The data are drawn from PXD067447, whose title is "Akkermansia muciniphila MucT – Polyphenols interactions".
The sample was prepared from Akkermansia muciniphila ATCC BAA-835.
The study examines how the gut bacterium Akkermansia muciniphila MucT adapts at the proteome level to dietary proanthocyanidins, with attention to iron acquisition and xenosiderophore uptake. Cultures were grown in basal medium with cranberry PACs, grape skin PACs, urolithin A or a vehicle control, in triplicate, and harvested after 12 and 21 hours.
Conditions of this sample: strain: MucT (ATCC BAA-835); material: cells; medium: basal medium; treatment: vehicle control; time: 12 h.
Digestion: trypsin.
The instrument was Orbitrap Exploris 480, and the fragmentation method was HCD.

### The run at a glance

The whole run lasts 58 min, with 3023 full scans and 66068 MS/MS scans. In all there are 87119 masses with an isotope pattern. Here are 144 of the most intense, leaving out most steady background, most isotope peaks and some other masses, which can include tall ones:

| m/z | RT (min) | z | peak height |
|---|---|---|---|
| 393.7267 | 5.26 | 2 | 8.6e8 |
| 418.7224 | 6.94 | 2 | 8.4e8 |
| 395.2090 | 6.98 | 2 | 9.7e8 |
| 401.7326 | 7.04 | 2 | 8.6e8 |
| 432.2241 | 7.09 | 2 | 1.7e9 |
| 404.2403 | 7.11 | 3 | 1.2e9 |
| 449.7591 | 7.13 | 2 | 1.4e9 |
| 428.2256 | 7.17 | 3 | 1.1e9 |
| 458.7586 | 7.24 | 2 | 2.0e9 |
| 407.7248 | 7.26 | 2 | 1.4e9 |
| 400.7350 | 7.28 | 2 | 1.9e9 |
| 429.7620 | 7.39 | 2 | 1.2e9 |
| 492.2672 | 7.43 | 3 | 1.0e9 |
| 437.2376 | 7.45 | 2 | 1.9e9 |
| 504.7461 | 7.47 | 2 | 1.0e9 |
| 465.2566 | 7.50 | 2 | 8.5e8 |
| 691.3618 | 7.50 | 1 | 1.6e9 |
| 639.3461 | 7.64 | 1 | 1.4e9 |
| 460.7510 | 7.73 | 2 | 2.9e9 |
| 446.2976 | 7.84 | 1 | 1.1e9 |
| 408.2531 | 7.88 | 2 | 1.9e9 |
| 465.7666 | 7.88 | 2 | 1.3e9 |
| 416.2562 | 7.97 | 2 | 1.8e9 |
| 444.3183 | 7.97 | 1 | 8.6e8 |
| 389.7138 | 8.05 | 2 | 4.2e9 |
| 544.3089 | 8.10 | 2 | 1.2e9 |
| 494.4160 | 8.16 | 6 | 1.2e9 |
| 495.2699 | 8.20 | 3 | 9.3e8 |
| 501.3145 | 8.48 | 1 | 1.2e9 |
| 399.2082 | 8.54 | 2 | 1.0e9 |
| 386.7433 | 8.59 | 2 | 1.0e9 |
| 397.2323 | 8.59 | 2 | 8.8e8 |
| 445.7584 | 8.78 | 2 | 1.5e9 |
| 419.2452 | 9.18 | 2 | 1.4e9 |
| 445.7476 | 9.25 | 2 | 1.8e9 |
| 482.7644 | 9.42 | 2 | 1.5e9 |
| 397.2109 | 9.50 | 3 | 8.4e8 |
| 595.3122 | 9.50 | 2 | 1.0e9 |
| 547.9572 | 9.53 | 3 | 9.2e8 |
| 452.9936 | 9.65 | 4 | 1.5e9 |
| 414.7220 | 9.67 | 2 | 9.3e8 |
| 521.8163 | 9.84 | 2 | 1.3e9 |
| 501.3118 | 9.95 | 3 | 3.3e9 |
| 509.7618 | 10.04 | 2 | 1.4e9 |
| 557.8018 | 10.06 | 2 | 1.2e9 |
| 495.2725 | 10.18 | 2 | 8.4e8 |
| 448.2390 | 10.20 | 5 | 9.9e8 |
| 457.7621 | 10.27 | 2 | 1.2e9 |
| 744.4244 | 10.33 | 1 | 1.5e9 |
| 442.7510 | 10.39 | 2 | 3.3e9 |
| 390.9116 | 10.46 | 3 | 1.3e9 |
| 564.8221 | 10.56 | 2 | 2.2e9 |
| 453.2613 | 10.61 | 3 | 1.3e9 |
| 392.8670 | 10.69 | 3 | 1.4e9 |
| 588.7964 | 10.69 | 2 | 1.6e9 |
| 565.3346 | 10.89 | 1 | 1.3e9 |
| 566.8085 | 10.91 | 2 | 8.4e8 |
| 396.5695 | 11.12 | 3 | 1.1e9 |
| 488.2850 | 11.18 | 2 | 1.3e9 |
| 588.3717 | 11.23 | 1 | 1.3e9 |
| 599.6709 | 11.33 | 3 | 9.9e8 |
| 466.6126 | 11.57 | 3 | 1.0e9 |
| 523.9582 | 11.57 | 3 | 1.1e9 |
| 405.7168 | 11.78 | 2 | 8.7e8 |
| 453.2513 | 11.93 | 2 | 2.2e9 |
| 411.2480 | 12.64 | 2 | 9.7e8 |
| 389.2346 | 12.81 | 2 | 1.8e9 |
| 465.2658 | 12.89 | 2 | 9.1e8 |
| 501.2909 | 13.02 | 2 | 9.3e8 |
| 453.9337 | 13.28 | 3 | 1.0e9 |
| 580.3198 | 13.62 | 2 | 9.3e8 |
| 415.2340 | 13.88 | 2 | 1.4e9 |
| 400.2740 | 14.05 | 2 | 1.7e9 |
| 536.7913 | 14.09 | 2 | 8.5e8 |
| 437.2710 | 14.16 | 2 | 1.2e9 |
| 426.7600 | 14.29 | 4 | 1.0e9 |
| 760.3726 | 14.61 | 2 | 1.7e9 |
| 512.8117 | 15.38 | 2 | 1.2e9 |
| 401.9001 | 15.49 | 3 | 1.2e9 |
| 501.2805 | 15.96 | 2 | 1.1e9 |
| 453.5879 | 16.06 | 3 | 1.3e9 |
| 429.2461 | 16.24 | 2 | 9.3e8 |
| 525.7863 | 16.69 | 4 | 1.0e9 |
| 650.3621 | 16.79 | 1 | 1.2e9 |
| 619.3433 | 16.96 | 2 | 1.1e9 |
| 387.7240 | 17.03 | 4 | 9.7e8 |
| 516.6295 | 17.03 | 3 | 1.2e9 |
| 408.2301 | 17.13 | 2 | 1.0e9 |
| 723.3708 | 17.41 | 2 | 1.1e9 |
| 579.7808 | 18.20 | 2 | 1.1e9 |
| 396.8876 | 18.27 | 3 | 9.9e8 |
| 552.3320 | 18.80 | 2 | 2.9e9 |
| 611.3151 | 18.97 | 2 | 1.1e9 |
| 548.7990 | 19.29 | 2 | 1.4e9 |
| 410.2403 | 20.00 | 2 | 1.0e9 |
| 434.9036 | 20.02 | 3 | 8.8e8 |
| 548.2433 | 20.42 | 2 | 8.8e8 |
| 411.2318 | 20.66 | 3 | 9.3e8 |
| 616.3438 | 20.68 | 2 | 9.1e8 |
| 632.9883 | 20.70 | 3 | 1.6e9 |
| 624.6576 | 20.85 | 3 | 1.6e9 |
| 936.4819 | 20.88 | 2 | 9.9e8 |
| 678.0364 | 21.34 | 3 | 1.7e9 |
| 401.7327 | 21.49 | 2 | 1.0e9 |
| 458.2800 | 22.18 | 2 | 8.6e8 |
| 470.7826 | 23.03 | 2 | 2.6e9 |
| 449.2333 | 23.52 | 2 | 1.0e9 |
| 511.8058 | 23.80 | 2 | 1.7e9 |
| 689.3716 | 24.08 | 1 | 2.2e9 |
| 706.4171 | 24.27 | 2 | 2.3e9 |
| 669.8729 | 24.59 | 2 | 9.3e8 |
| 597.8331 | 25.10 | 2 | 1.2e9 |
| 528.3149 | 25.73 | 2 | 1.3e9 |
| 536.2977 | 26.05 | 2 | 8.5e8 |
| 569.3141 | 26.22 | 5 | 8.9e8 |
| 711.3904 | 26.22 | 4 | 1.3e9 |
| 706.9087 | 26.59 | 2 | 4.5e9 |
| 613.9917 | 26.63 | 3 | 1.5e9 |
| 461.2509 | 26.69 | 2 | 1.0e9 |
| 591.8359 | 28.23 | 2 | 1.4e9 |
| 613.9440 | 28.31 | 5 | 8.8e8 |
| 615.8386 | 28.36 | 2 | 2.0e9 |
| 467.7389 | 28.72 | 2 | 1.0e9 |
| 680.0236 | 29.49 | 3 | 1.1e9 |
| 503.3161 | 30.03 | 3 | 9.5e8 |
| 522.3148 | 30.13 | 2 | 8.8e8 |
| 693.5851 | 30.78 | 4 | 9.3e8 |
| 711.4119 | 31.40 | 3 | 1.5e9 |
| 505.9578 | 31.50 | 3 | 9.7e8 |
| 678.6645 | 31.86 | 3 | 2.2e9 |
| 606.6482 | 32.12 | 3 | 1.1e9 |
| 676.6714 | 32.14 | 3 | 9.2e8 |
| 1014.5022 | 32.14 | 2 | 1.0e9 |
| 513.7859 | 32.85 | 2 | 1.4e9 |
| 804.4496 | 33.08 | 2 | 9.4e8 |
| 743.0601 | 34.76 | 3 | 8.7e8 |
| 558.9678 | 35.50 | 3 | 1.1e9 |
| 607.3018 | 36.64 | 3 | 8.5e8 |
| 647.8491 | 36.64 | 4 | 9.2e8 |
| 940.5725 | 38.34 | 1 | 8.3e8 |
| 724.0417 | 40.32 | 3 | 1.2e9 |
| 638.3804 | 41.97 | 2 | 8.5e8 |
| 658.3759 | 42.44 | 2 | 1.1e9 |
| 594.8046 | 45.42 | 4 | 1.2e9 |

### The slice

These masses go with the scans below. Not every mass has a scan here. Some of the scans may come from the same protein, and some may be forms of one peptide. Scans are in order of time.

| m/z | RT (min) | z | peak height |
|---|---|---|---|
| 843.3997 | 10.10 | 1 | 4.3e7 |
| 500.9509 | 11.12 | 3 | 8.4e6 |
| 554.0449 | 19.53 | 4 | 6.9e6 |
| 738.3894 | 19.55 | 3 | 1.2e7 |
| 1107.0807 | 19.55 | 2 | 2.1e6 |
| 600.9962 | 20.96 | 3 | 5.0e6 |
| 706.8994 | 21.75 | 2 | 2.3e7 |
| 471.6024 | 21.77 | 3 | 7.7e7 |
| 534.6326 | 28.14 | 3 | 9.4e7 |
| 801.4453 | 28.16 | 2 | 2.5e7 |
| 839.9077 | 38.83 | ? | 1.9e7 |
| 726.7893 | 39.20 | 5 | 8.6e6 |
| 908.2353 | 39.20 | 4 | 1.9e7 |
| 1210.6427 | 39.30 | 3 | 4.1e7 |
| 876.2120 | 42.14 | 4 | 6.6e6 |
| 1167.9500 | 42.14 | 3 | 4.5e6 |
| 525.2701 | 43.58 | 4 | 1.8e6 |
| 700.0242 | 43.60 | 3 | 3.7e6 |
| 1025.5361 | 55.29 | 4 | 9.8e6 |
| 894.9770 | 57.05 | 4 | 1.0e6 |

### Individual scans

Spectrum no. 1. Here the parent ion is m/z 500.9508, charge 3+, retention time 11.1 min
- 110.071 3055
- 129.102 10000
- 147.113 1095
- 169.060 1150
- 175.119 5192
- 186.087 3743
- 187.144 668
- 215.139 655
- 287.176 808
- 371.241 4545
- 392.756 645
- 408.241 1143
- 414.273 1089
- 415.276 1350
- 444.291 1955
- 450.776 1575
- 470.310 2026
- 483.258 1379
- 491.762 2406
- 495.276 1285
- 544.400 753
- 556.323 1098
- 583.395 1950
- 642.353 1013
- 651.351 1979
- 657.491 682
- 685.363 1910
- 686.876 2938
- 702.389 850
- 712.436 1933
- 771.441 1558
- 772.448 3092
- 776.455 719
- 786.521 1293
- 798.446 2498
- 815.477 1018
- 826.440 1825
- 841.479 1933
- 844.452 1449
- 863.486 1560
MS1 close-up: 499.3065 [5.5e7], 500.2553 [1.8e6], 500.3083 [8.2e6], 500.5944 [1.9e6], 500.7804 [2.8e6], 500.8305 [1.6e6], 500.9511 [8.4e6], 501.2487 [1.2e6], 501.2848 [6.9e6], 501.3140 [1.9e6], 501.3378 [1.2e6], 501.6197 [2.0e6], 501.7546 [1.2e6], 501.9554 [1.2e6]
Possible peptides:
1. KAGTSSKEELVPVR - confident, 99%
Protein: DNA topoisomerase (Amuc_0898, B2UQJ6)
Peaks accounted for: 175.119: y1+ | 371.241: y3+ | 686.876: y13++ | 470.310: y4+ | 583.395: y5+ | 712.436: y6+ | 841.479: y7+ | 495.276: precursor-NH3+++ | 642.353: b7-H2O+

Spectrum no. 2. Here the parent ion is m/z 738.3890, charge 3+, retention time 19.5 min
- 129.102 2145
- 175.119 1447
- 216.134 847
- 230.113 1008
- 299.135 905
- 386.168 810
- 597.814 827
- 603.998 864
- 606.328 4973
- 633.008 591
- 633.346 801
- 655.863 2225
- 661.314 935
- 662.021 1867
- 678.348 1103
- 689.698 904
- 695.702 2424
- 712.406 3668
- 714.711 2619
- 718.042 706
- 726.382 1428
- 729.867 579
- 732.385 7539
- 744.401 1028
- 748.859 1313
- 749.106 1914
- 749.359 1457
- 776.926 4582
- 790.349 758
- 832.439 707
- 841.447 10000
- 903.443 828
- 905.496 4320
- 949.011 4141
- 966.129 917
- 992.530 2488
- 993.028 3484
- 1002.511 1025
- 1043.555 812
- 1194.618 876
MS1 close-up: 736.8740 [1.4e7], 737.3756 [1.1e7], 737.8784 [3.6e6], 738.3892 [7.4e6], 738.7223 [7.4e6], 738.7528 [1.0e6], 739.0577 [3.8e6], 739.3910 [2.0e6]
Possible peptides:
1. AGTSSKEELVPVRDGEQAALR - confident, 99%
Protein: DNA topoisomerase (Amuc_0898, B2UQJ6)
Peaks accounted for: 841.447: y15++ | 732.385: precursor-H2O+++ | 606.328: y11++ | 776.926: y14++ | 905.496: y16++ | 949.011: y17++ | 712.406: y13++ | 993.028: y18++ isotope | 714.711: y20+++ | 992.530: y18++ | 695.702: y19+++ | 655.863: y12++ | 662.021: y18+++ | 175.119: y1+ | 744.401: y7+ | 1002.511: b10+ | 230.113: b3+ | 661.314: b7+ | 299.135: b4-H2O+ | 1194.618: y11-NH3+ | 216.134: internal SK | 903.443: b9+ | 597.814: y11-NH3++ | 386.168: b5-H2O+ | 832.439: y15-H2O++

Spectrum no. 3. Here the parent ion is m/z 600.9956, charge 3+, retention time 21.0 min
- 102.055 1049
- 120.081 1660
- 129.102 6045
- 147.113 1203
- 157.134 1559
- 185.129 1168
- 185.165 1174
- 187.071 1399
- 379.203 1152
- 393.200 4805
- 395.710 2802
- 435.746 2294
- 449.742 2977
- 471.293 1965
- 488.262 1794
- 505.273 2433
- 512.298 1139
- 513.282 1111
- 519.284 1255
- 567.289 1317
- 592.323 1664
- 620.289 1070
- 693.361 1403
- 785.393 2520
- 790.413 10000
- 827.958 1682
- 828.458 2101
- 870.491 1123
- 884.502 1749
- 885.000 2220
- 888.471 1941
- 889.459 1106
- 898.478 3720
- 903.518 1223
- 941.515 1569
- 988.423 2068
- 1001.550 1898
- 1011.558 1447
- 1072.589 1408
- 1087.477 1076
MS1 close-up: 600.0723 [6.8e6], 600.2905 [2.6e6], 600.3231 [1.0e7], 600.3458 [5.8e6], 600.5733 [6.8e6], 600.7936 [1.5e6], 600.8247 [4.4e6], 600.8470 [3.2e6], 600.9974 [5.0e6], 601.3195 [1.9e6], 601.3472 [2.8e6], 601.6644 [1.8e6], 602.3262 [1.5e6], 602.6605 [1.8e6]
Possible peptides:
1. KVSDHFAIIPTGKMEK - fairly confident, 90%
Protein: DNA topoisomerase (Amuc_0898, B2UQJ6)
Peaks accounted for: 790.413: y7+ | 129.102: y1-H2O+ | 393.200: b7++ | 898.478: b8+ | 449.742: b8++ | 395.710: y7++ | 785.393: b7+ | 120.081: immonium F | 157.134: internal AI-CO | 1011.558: b9+ | 693.361: y6+ | 567.289: b5+ | 147.113: y1+ | 185.129: internal AI | 102.055: immonium E

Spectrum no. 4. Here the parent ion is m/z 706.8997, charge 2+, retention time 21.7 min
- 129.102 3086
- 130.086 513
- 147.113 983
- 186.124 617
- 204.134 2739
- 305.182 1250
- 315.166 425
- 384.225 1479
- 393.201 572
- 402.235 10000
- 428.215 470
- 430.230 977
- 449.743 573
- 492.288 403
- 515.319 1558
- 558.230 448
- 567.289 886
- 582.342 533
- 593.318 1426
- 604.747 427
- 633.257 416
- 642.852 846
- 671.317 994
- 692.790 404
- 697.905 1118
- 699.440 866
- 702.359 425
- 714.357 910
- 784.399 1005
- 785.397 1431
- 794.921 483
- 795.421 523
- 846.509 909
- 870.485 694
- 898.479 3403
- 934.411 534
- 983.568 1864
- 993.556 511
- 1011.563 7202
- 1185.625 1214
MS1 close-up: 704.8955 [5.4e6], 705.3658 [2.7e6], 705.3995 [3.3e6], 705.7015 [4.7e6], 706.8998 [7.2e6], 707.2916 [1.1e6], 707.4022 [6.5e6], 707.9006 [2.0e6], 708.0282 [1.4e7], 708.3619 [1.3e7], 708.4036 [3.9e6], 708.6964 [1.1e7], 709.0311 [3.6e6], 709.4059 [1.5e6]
Compared with scan 3, this peptide measures about 388.18 Da lighter. The peaks in common include that scan's b5+, b7+, b7++, b8+, b8++, b9+ and y1+. Shifted by that mass: that scan's y6+ to 305.182 (y3+ here), y7+ to 402.235 (y4+ here).
Possible peptides:
1. KVSDHFAIIPTGK - confident, 99%
Protein: DNA topoisomerase (Amuc_0898, B2UQJ6)
Peaks accounted for: 402.235: y4+ | 1011.563: b9+ | 898.479: b8+ | 129.102: y1-H2O+ | 204.134: y2+ | 983.568: y9+ | 515.319: y5+ | 384.225: y4-H2O+ | 785.397: b7+ | 593.318: y11++ | 305.182: y3+ | 1185.625: y11+ | 147.113: y1+ | 430.230: b4+ | 714.357: b6+ | 846.509: y8+ | 567.289: b5+ | 699.440: y7+ | 642.852: y12++ | 870.485: a8+ | 186.124: y2-H2O+ | 449.743: b8++ | 393.201: b7++ | 130.086: y1-NH3+ | 993.556: b9-H2O+ | 492.288: y9++

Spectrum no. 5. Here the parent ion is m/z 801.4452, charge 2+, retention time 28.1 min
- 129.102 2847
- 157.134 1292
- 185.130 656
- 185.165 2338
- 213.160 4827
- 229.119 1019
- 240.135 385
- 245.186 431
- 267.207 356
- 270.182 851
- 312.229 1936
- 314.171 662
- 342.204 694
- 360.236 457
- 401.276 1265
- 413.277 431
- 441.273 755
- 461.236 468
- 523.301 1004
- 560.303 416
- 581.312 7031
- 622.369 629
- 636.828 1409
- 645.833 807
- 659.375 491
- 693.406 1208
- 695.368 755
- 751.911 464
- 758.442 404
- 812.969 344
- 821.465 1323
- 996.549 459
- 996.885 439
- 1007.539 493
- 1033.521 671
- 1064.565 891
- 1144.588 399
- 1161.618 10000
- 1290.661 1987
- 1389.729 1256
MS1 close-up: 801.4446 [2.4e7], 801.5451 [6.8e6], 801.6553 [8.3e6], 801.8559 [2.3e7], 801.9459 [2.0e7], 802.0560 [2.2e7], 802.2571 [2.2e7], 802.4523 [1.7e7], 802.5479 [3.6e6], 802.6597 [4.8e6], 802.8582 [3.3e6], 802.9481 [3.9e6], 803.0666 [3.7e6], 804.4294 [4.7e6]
Possible peptides:
1. VLVEPGWQAVYGRK - confident, 99%
Protein: DNA topoisomerase (Amuc_0898, B2UQJ6)
Peaks accounted for: 1161.618: y10+ | 581.312: y10++ | 213.160: b2+ | 129.102: y1-H2O+ | 185.165: a2+ | 1290.661: y11+ | 312.229: b3+ | 636.828: y11-H2O++ | 821.465: y7+ | 1389.729: y12+ | 693.406: y6+ | 229.119: internal VE | 523.301: y4+ | 1064.565: y9+ | 645.833: y11++ | 441.273: b4+ | 695.368: y12++ | 342.204: internal LVE | 622.369: y5+ | 1007.539: y8+ | 751.911: y13++ | 360.236: y3+ | 413.277: a4+ | 1144.588: y10-NH3+

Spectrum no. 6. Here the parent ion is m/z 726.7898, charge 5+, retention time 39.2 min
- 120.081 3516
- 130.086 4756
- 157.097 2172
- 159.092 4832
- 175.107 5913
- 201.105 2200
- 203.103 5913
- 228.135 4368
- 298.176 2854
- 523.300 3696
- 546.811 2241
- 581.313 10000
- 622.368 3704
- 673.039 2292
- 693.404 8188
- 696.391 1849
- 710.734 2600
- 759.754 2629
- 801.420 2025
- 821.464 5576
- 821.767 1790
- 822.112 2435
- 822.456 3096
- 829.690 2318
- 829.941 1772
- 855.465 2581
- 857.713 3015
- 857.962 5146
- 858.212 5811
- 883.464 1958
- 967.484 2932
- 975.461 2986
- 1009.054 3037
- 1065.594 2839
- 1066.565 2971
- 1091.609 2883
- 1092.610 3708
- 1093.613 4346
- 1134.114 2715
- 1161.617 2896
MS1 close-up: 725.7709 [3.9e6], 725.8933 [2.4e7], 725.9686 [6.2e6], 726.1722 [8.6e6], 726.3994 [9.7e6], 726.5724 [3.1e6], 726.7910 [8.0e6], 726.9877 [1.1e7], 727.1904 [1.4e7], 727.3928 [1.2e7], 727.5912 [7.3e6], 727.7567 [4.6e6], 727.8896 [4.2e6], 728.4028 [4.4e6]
Against scan 5, this peptide measures about 2028.04 Da heavier. Shared peaks include that scan's y4+, y5+, y6+, y7+, y10+ and y10++.
Possible peptides:
1. TTLITHQDGVTDAFLTTGRVLVEPGWQAVYGRK - fairly confident, 90%
Protein: DNA topoisomerase (Amuc_0898, B2UQJ6)
Peaks accounted for: 581.313: y10++ | 693.404: y6+ | 175.107: y4+++ | 203.103: b2+ | 821.464: y7+ | 159.092: immonium W | 130.086: y1-NH3+ | 622.368: y5+ | 523.300: y4+ | 120.081: immonium F | 1009.054: y18++ | 1066.565: b10+ | 967.484: b9+ | 1161.617: y10+ | 298.176: b3-H2O+ | 1065.594: y19++ | 759.754: y20+++ | 710.734: y19+++ | 855.465: y23+++ | 673.039: y18+++ | 157.097: internal GV

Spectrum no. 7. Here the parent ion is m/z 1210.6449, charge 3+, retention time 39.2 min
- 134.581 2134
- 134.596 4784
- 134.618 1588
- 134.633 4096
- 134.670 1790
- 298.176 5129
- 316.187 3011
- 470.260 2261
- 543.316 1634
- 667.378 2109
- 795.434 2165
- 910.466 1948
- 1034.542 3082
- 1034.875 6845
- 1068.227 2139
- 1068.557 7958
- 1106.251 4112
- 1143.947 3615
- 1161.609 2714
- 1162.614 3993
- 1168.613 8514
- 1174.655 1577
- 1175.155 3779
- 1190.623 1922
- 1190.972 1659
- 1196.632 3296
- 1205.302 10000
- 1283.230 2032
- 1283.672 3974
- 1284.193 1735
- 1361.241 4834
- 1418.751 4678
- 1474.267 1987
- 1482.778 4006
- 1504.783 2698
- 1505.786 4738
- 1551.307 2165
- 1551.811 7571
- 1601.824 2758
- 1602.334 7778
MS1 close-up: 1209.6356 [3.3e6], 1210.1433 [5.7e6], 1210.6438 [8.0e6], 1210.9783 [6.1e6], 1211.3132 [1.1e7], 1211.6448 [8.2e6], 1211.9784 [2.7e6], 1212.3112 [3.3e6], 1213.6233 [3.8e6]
Possible peptides:
1. TTLITHQDGVTDAFLTTGRVLVEPGWQAVYGRK - fairly confident, 90%
Protein: DNA topoisomerase (Amuc_0898, B2UQJ6)
Peaks accounted for: 298.176: b3-H2O+ | 1283.672: b24++ | 1175.155: y21++ isotope | 316.187: b3+ | 1161.609: y10+ | 1504.783: b28++ | 795.434: b7+ | 667.378: b6+ | 910.466: b8+ | 1174.655: y21++

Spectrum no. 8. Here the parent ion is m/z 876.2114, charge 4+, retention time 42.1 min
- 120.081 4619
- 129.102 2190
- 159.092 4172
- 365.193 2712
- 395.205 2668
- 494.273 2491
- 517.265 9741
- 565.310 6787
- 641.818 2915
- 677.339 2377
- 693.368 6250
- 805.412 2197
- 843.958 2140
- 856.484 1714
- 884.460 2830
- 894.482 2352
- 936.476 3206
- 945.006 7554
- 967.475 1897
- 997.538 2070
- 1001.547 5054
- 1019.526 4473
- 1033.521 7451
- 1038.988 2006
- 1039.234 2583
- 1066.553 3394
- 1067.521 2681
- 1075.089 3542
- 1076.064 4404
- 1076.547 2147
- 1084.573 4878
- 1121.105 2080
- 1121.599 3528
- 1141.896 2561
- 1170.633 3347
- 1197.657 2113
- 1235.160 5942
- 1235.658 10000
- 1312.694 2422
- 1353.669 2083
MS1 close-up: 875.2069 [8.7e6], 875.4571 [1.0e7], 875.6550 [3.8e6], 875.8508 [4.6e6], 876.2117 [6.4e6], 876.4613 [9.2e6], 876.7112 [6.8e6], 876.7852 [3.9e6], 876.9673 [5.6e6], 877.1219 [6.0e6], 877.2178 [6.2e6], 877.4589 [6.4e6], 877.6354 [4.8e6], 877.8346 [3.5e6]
Relative to scan 6, this peptide measures about 128.10 Da lighter. Recurring here: scan 6's b10+. Moved by the same mass: scan 6's y4+ to 395.205 (y3+ here), y5+ to 494.273 (y4+ here), y6+ to 565.310 (y5+ here), y7+ to 693.368 (y6+ here), y10+ to 1033.521 (y9+ here).
Possible peptides:
1. TTLITHQDGVTDAFLTTGRVLVEPGWQAVYGR - confident, 99%
Protein: DNA topoisomerase (Amuc_0898, B2UQJ6)
Peaks accounted for: 1235.658: b23++ isotope | 517.265: y9++ | 945.006: y17++ | 1033.521: y9+ | 565.310: y5+ | 693.368: y6+ | 1235.160: b23++ | 1001.547: y18++ | 120.081: immonium F | 159.092: immonium W | 1075.089: y19++ | 1121.599: b21++ isotope | 1066.553: b10+ | 1170.633: b22++ | 936.476: y8+ | 641.818: b12++ | 395.205: y3+ | 494.273: y4+ | 677.339: b13++ | 894.482: y16++ | 843.958: y15++ | 1353.669: b13+ | 1121.105: b21++
Likely interfering peptide: NIHILADQNPDEALSIMDSYLKK (3+, m/z 876.79): 365.193: b3+ | 884.460: y7+ | 997.538: y8+ | 1019.526: b9+ | 1084.573: y9+ | 1197.657: y10+

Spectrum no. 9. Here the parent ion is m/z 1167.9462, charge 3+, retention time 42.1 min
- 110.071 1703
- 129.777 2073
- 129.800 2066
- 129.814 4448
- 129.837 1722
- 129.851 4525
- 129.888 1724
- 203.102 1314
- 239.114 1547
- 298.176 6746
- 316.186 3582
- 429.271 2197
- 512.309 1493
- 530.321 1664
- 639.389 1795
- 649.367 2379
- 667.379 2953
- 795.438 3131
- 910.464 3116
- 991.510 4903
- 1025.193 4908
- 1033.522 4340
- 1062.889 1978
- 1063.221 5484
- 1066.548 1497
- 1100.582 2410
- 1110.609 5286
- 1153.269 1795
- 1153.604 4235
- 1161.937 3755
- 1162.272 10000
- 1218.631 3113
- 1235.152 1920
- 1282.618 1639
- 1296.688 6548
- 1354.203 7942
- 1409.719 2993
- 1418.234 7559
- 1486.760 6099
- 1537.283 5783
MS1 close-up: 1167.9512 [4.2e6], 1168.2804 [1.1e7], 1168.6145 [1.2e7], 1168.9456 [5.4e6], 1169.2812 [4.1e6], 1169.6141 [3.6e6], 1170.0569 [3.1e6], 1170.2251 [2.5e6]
Same neutral mass as scan 8, at another charge and at about the same time. Recurring here: that scan's b10+, b23++ and y9+.
Possible peptides:
1. TTLITHQDGVTDAFLTTGRVLVEPGWQAVYGR - fairly confident, 90%
Protein: DNA topoisomerase (Amuc_0898, B2UQJ6)
Peaks accounted for: 1162.272: precursor-NH3+++ | 1354.203: y25++ | 1418.234: y26++ | 298.176: b3-H2O+ | 1296.688: y24++ | 1486.760: y27++ | 1537.283: y28++ | 1063.221: y29+++ isotope | 1110.609: y20++ | 1033.522: y9+ | 1161.937: precursor-H2O+++ | 316.186: b3+ | 795.438: b7+ | 910.464: b8+ | 1218.631: y22++ | 1409.719: y26-NH3++ | 667.379: b6+ | 1100.582: y30+++ | 649.367: b6-H2O+ | 429.271: b4+ | 1062.889: y29+++ | 1235.152: b23++ | 110.071: immonium H | 530.321: b5+ | 1282.618: b12+ | 239.114: internal TH | 1066.548: b10+ | 512.309: b5-H2O+ | 203.102: b2+

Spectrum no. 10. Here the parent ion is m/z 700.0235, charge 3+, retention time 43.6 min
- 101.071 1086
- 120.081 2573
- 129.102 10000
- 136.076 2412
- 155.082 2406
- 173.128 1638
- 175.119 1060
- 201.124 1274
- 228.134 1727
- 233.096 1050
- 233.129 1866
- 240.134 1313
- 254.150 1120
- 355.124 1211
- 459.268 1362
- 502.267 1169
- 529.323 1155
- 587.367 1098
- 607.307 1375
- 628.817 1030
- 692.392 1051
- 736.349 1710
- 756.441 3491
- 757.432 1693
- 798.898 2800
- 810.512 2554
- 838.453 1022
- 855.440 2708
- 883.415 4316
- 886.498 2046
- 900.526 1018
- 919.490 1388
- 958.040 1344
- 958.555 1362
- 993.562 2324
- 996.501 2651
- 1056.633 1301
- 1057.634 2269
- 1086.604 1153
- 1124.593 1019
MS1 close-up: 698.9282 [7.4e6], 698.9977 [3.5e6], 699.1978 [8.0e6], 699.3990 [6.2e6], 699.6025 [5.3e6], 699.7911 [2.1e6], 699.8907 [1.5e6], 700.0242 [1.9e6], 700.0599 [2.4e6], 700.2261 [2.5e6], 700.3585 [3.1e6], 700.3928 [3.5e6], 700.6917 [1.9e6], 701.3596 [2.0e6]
Possible peptides:
1. MEKLTGDAQKLFEMVMAR - confident, 99%
Protein: DNA topoisomerase (Amuc_0898, B2UQJ6)
Peaks accounted for: 883.415: y7+ | 798.898: y14++ | 855.440: y15++ | 996.501: y8+ | 120.081: immonium F | 736.349: y6+ | 919.490: y16++ | 607.307: y5+ | 502.267: b4+ | 101.071: immonium Q | 175.119: y1+ | 233.096: a2+ | 1124.593: y9+

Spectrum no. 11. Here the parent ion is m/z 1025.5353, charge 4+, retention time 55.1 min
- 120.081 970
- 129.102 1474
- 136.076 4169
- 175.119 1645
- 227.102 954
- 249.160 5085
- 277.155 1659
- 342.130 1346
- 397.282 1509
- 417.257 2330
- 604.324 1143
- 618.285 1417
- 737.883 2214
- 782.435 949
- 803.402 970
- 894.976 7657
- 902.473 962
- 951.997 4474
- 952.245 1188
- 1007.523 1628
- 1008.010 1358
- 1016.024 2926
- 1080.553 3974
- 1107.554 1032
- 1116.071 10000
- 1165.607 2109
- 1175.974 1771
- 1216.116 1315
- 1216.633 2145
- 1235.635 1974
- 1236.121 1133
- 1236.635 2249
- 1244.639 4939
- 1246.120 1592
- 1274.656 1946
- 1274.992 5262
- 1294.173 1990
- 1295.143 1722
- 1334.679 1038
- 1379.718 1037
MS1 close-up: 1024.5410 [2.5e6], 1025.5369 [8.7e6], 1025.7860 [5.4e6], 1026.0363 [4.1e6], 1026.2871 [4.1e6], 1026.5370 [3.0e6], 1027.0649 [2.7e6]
Possible peptides:
1. YLPEDYLGKVYGIVGTVAEQDPEFAPFARDILDNKR - tentative, 60%
Protein: DNA topoisomerase (Amuc_0898, B2UQJ6) (or a close relative), if the peptide is right
Peaks accounted for: 894.976: y15++ | 1274.992: y34+++ | 249.160: a2+ | 136.076: immonium Y | 417.257: y3+ | 1216.633: y21++ | 277.155: b2+ | 175.119: y1+ | 1007.523: y27+++ | 618.285: b5+ | 1008.010: y17-NH3++ | 342.130: internal PED | 1236.121: y22-H2O++ | 1379.718: y25++ | 1107.554: y19-H2O++ | 120.081: immonium F | 227.102: internal PE

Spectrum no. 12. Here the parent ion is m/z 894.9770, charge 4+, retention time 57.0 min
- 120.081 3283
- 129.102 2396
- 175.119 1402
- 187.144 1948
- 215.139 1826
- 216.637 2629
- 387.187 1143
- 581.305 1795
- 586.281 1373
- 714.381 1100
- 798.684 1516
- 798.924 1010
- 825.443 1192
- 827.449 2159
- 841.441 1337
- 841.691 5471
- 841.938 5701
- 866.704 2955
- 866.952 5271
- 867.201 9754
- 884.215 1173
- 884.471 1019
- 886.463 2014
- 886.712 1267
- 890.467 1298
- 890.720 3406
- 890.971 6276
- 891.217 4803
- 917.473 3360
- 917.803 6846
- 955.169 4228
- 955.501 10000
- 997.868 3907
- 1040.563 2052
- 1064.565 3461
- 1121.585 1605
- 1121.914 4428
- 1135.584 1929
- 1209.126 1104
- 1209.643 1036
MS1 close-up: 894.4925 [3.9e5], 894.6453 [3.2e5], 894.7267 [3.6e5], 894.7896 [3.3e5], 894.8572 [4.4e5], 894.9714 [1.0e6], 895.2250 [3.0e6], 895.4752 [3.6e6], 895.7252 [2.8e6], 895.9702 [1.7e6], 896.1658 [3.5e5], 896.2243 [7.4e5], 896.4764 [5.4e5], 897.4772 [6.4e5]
Possible peptides:
1. LTGDAQKLFEMVMARFLAVFFPAAVFEDTRR - fairly confident, 90%
Protein: DNA topoisomerase (Amuc_0898, B2UQJ6)
Peaks accounted for: 955.501: y24+++ isotope | 867.201: y30++++ 2nd isotope | 917.803: y23+++ isotope | 890.971: precursor-NH3++++ isotope | 866.952: y30++++ isotope | 891.217: precursor-NH3++++ 2nd isotope | 1121.914: y29+++ isotope | 955.169: y24+++ | 997.868: y25+++ | 1064.565: y9+ | 890.720: precursor-NH3++++ | 917.473: y23+++ | 120.081: immonium F | 866.704: y30++++ | 216.637: y3++ | 827.449: b8+ | 1040.563: y26+++ | 187.144: a2+ | 215.139: b2+ | 581.305: y10++ | 1121.585: y29+++ | 175.119: y1+ | 586.281: b6+ | 841.441: y29++++ | 890.467: precursor-H2O++++ | 825.443: y21+++ | 387.187: b4+ | 714.381: b7+

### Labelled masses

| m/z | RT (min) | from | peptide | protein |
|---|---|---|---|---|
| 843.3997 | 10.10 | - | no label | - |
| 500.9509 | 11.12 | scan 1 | KAGTSSKEELVPVR | DNA topoisomerase (B2UQJ6) |
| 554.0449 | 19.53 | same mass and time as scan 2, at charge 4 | AGTSSKEELVPVRDGEQAALR | DNA topoisomerase (B2UQJ6) |
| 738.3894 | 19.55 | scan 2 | AGTSSKEELVPVRDGEQAALR | DNA topoisomerase (B2UQJ6) |
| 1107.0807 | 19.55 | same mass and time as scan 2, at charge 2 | AGTSSKEELVPVRDGEQAALR | DNA topoisomerase (B2UQJ6) |
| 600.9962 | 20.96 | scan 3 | KVSDHFAIIPTGKMEK | DNA topoisomerase (B2UQJ6) |
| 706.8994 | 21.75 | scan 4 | KVSDHFAIIPTGK | DNA topoisomerase (B2UQJ6) |
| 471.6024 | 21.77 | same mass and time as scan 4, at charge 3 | KVSDHFAIIPTGK | DNA topoisomerase (B2UQJ6) |
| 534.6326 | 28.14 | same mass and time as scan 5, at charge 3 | VLVEPGWQAVYGRK | DNA topoisomerase (B2UQJ6) |
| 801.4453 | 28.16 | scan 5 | VLVEPGWQAVYGRK | DNA topoisomerase (B2UQJ6) |
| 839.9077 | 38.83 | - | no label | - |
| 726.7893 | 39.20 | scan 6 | TTLITHQDGVTDAFLTTGRVLVEPGWQAVYGRK | DNA topoisomerase (B2UQJ6) |
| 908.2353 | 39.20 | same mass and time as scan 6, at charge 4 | TTLITHQDGVTDAFLTTGRVLVEPGWQAVYGRK | DNA topoisomerase (B2UQJ6) |
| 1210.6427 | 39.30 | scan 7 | TTLITHQDGVTDAFLTTGRVLVEPGWQAVYGRK | DNA topoisomerase (B2UQJ6) |
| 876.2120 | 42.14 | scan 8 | TTLITHQDGVTDAFLTTGRVLVEPGWQAVYGR | DNA topoisomerase (B2UQJ6) |
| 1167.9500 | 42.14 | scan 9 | TTLITHQDGVTDAFLTTGRVLVEPGWQAVYGR | DNA topoisomerase (B2UQJ6) |
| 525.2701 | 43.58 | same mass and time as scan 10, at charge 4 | MEKLTGDAQKLFEMVMAR | DNA topoisomerase (B2UQJ6) |
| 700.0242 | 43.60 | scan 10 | MEKLTGDAQKLFEMVMAR | DNA topoisomerase (B2UQJ6) |
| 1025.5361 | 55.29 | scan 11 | YLPEDYLGKVYGIVGTVAEQDPEFAPFARDILDNKR (uncertain) | DNA topoisomerase (B2UQJ6) (or a close relative), if the peptide is right |
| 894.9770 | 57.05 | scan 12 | LTGDAQKLFEMVMARFLAVFFPAAVFEDTRR | DNA topoisomerase (B2UQJ6) |

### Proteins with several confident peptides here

- Scans 1, 2, 3, 4, 5, 6, 7, 8, 9, 10 and 12: 9 peptides of DNA topoisomerase (Amuc_0898, B2UQJ6). These scans cover residues 385-485 of its 869 residues. Scan 11 may belong here too.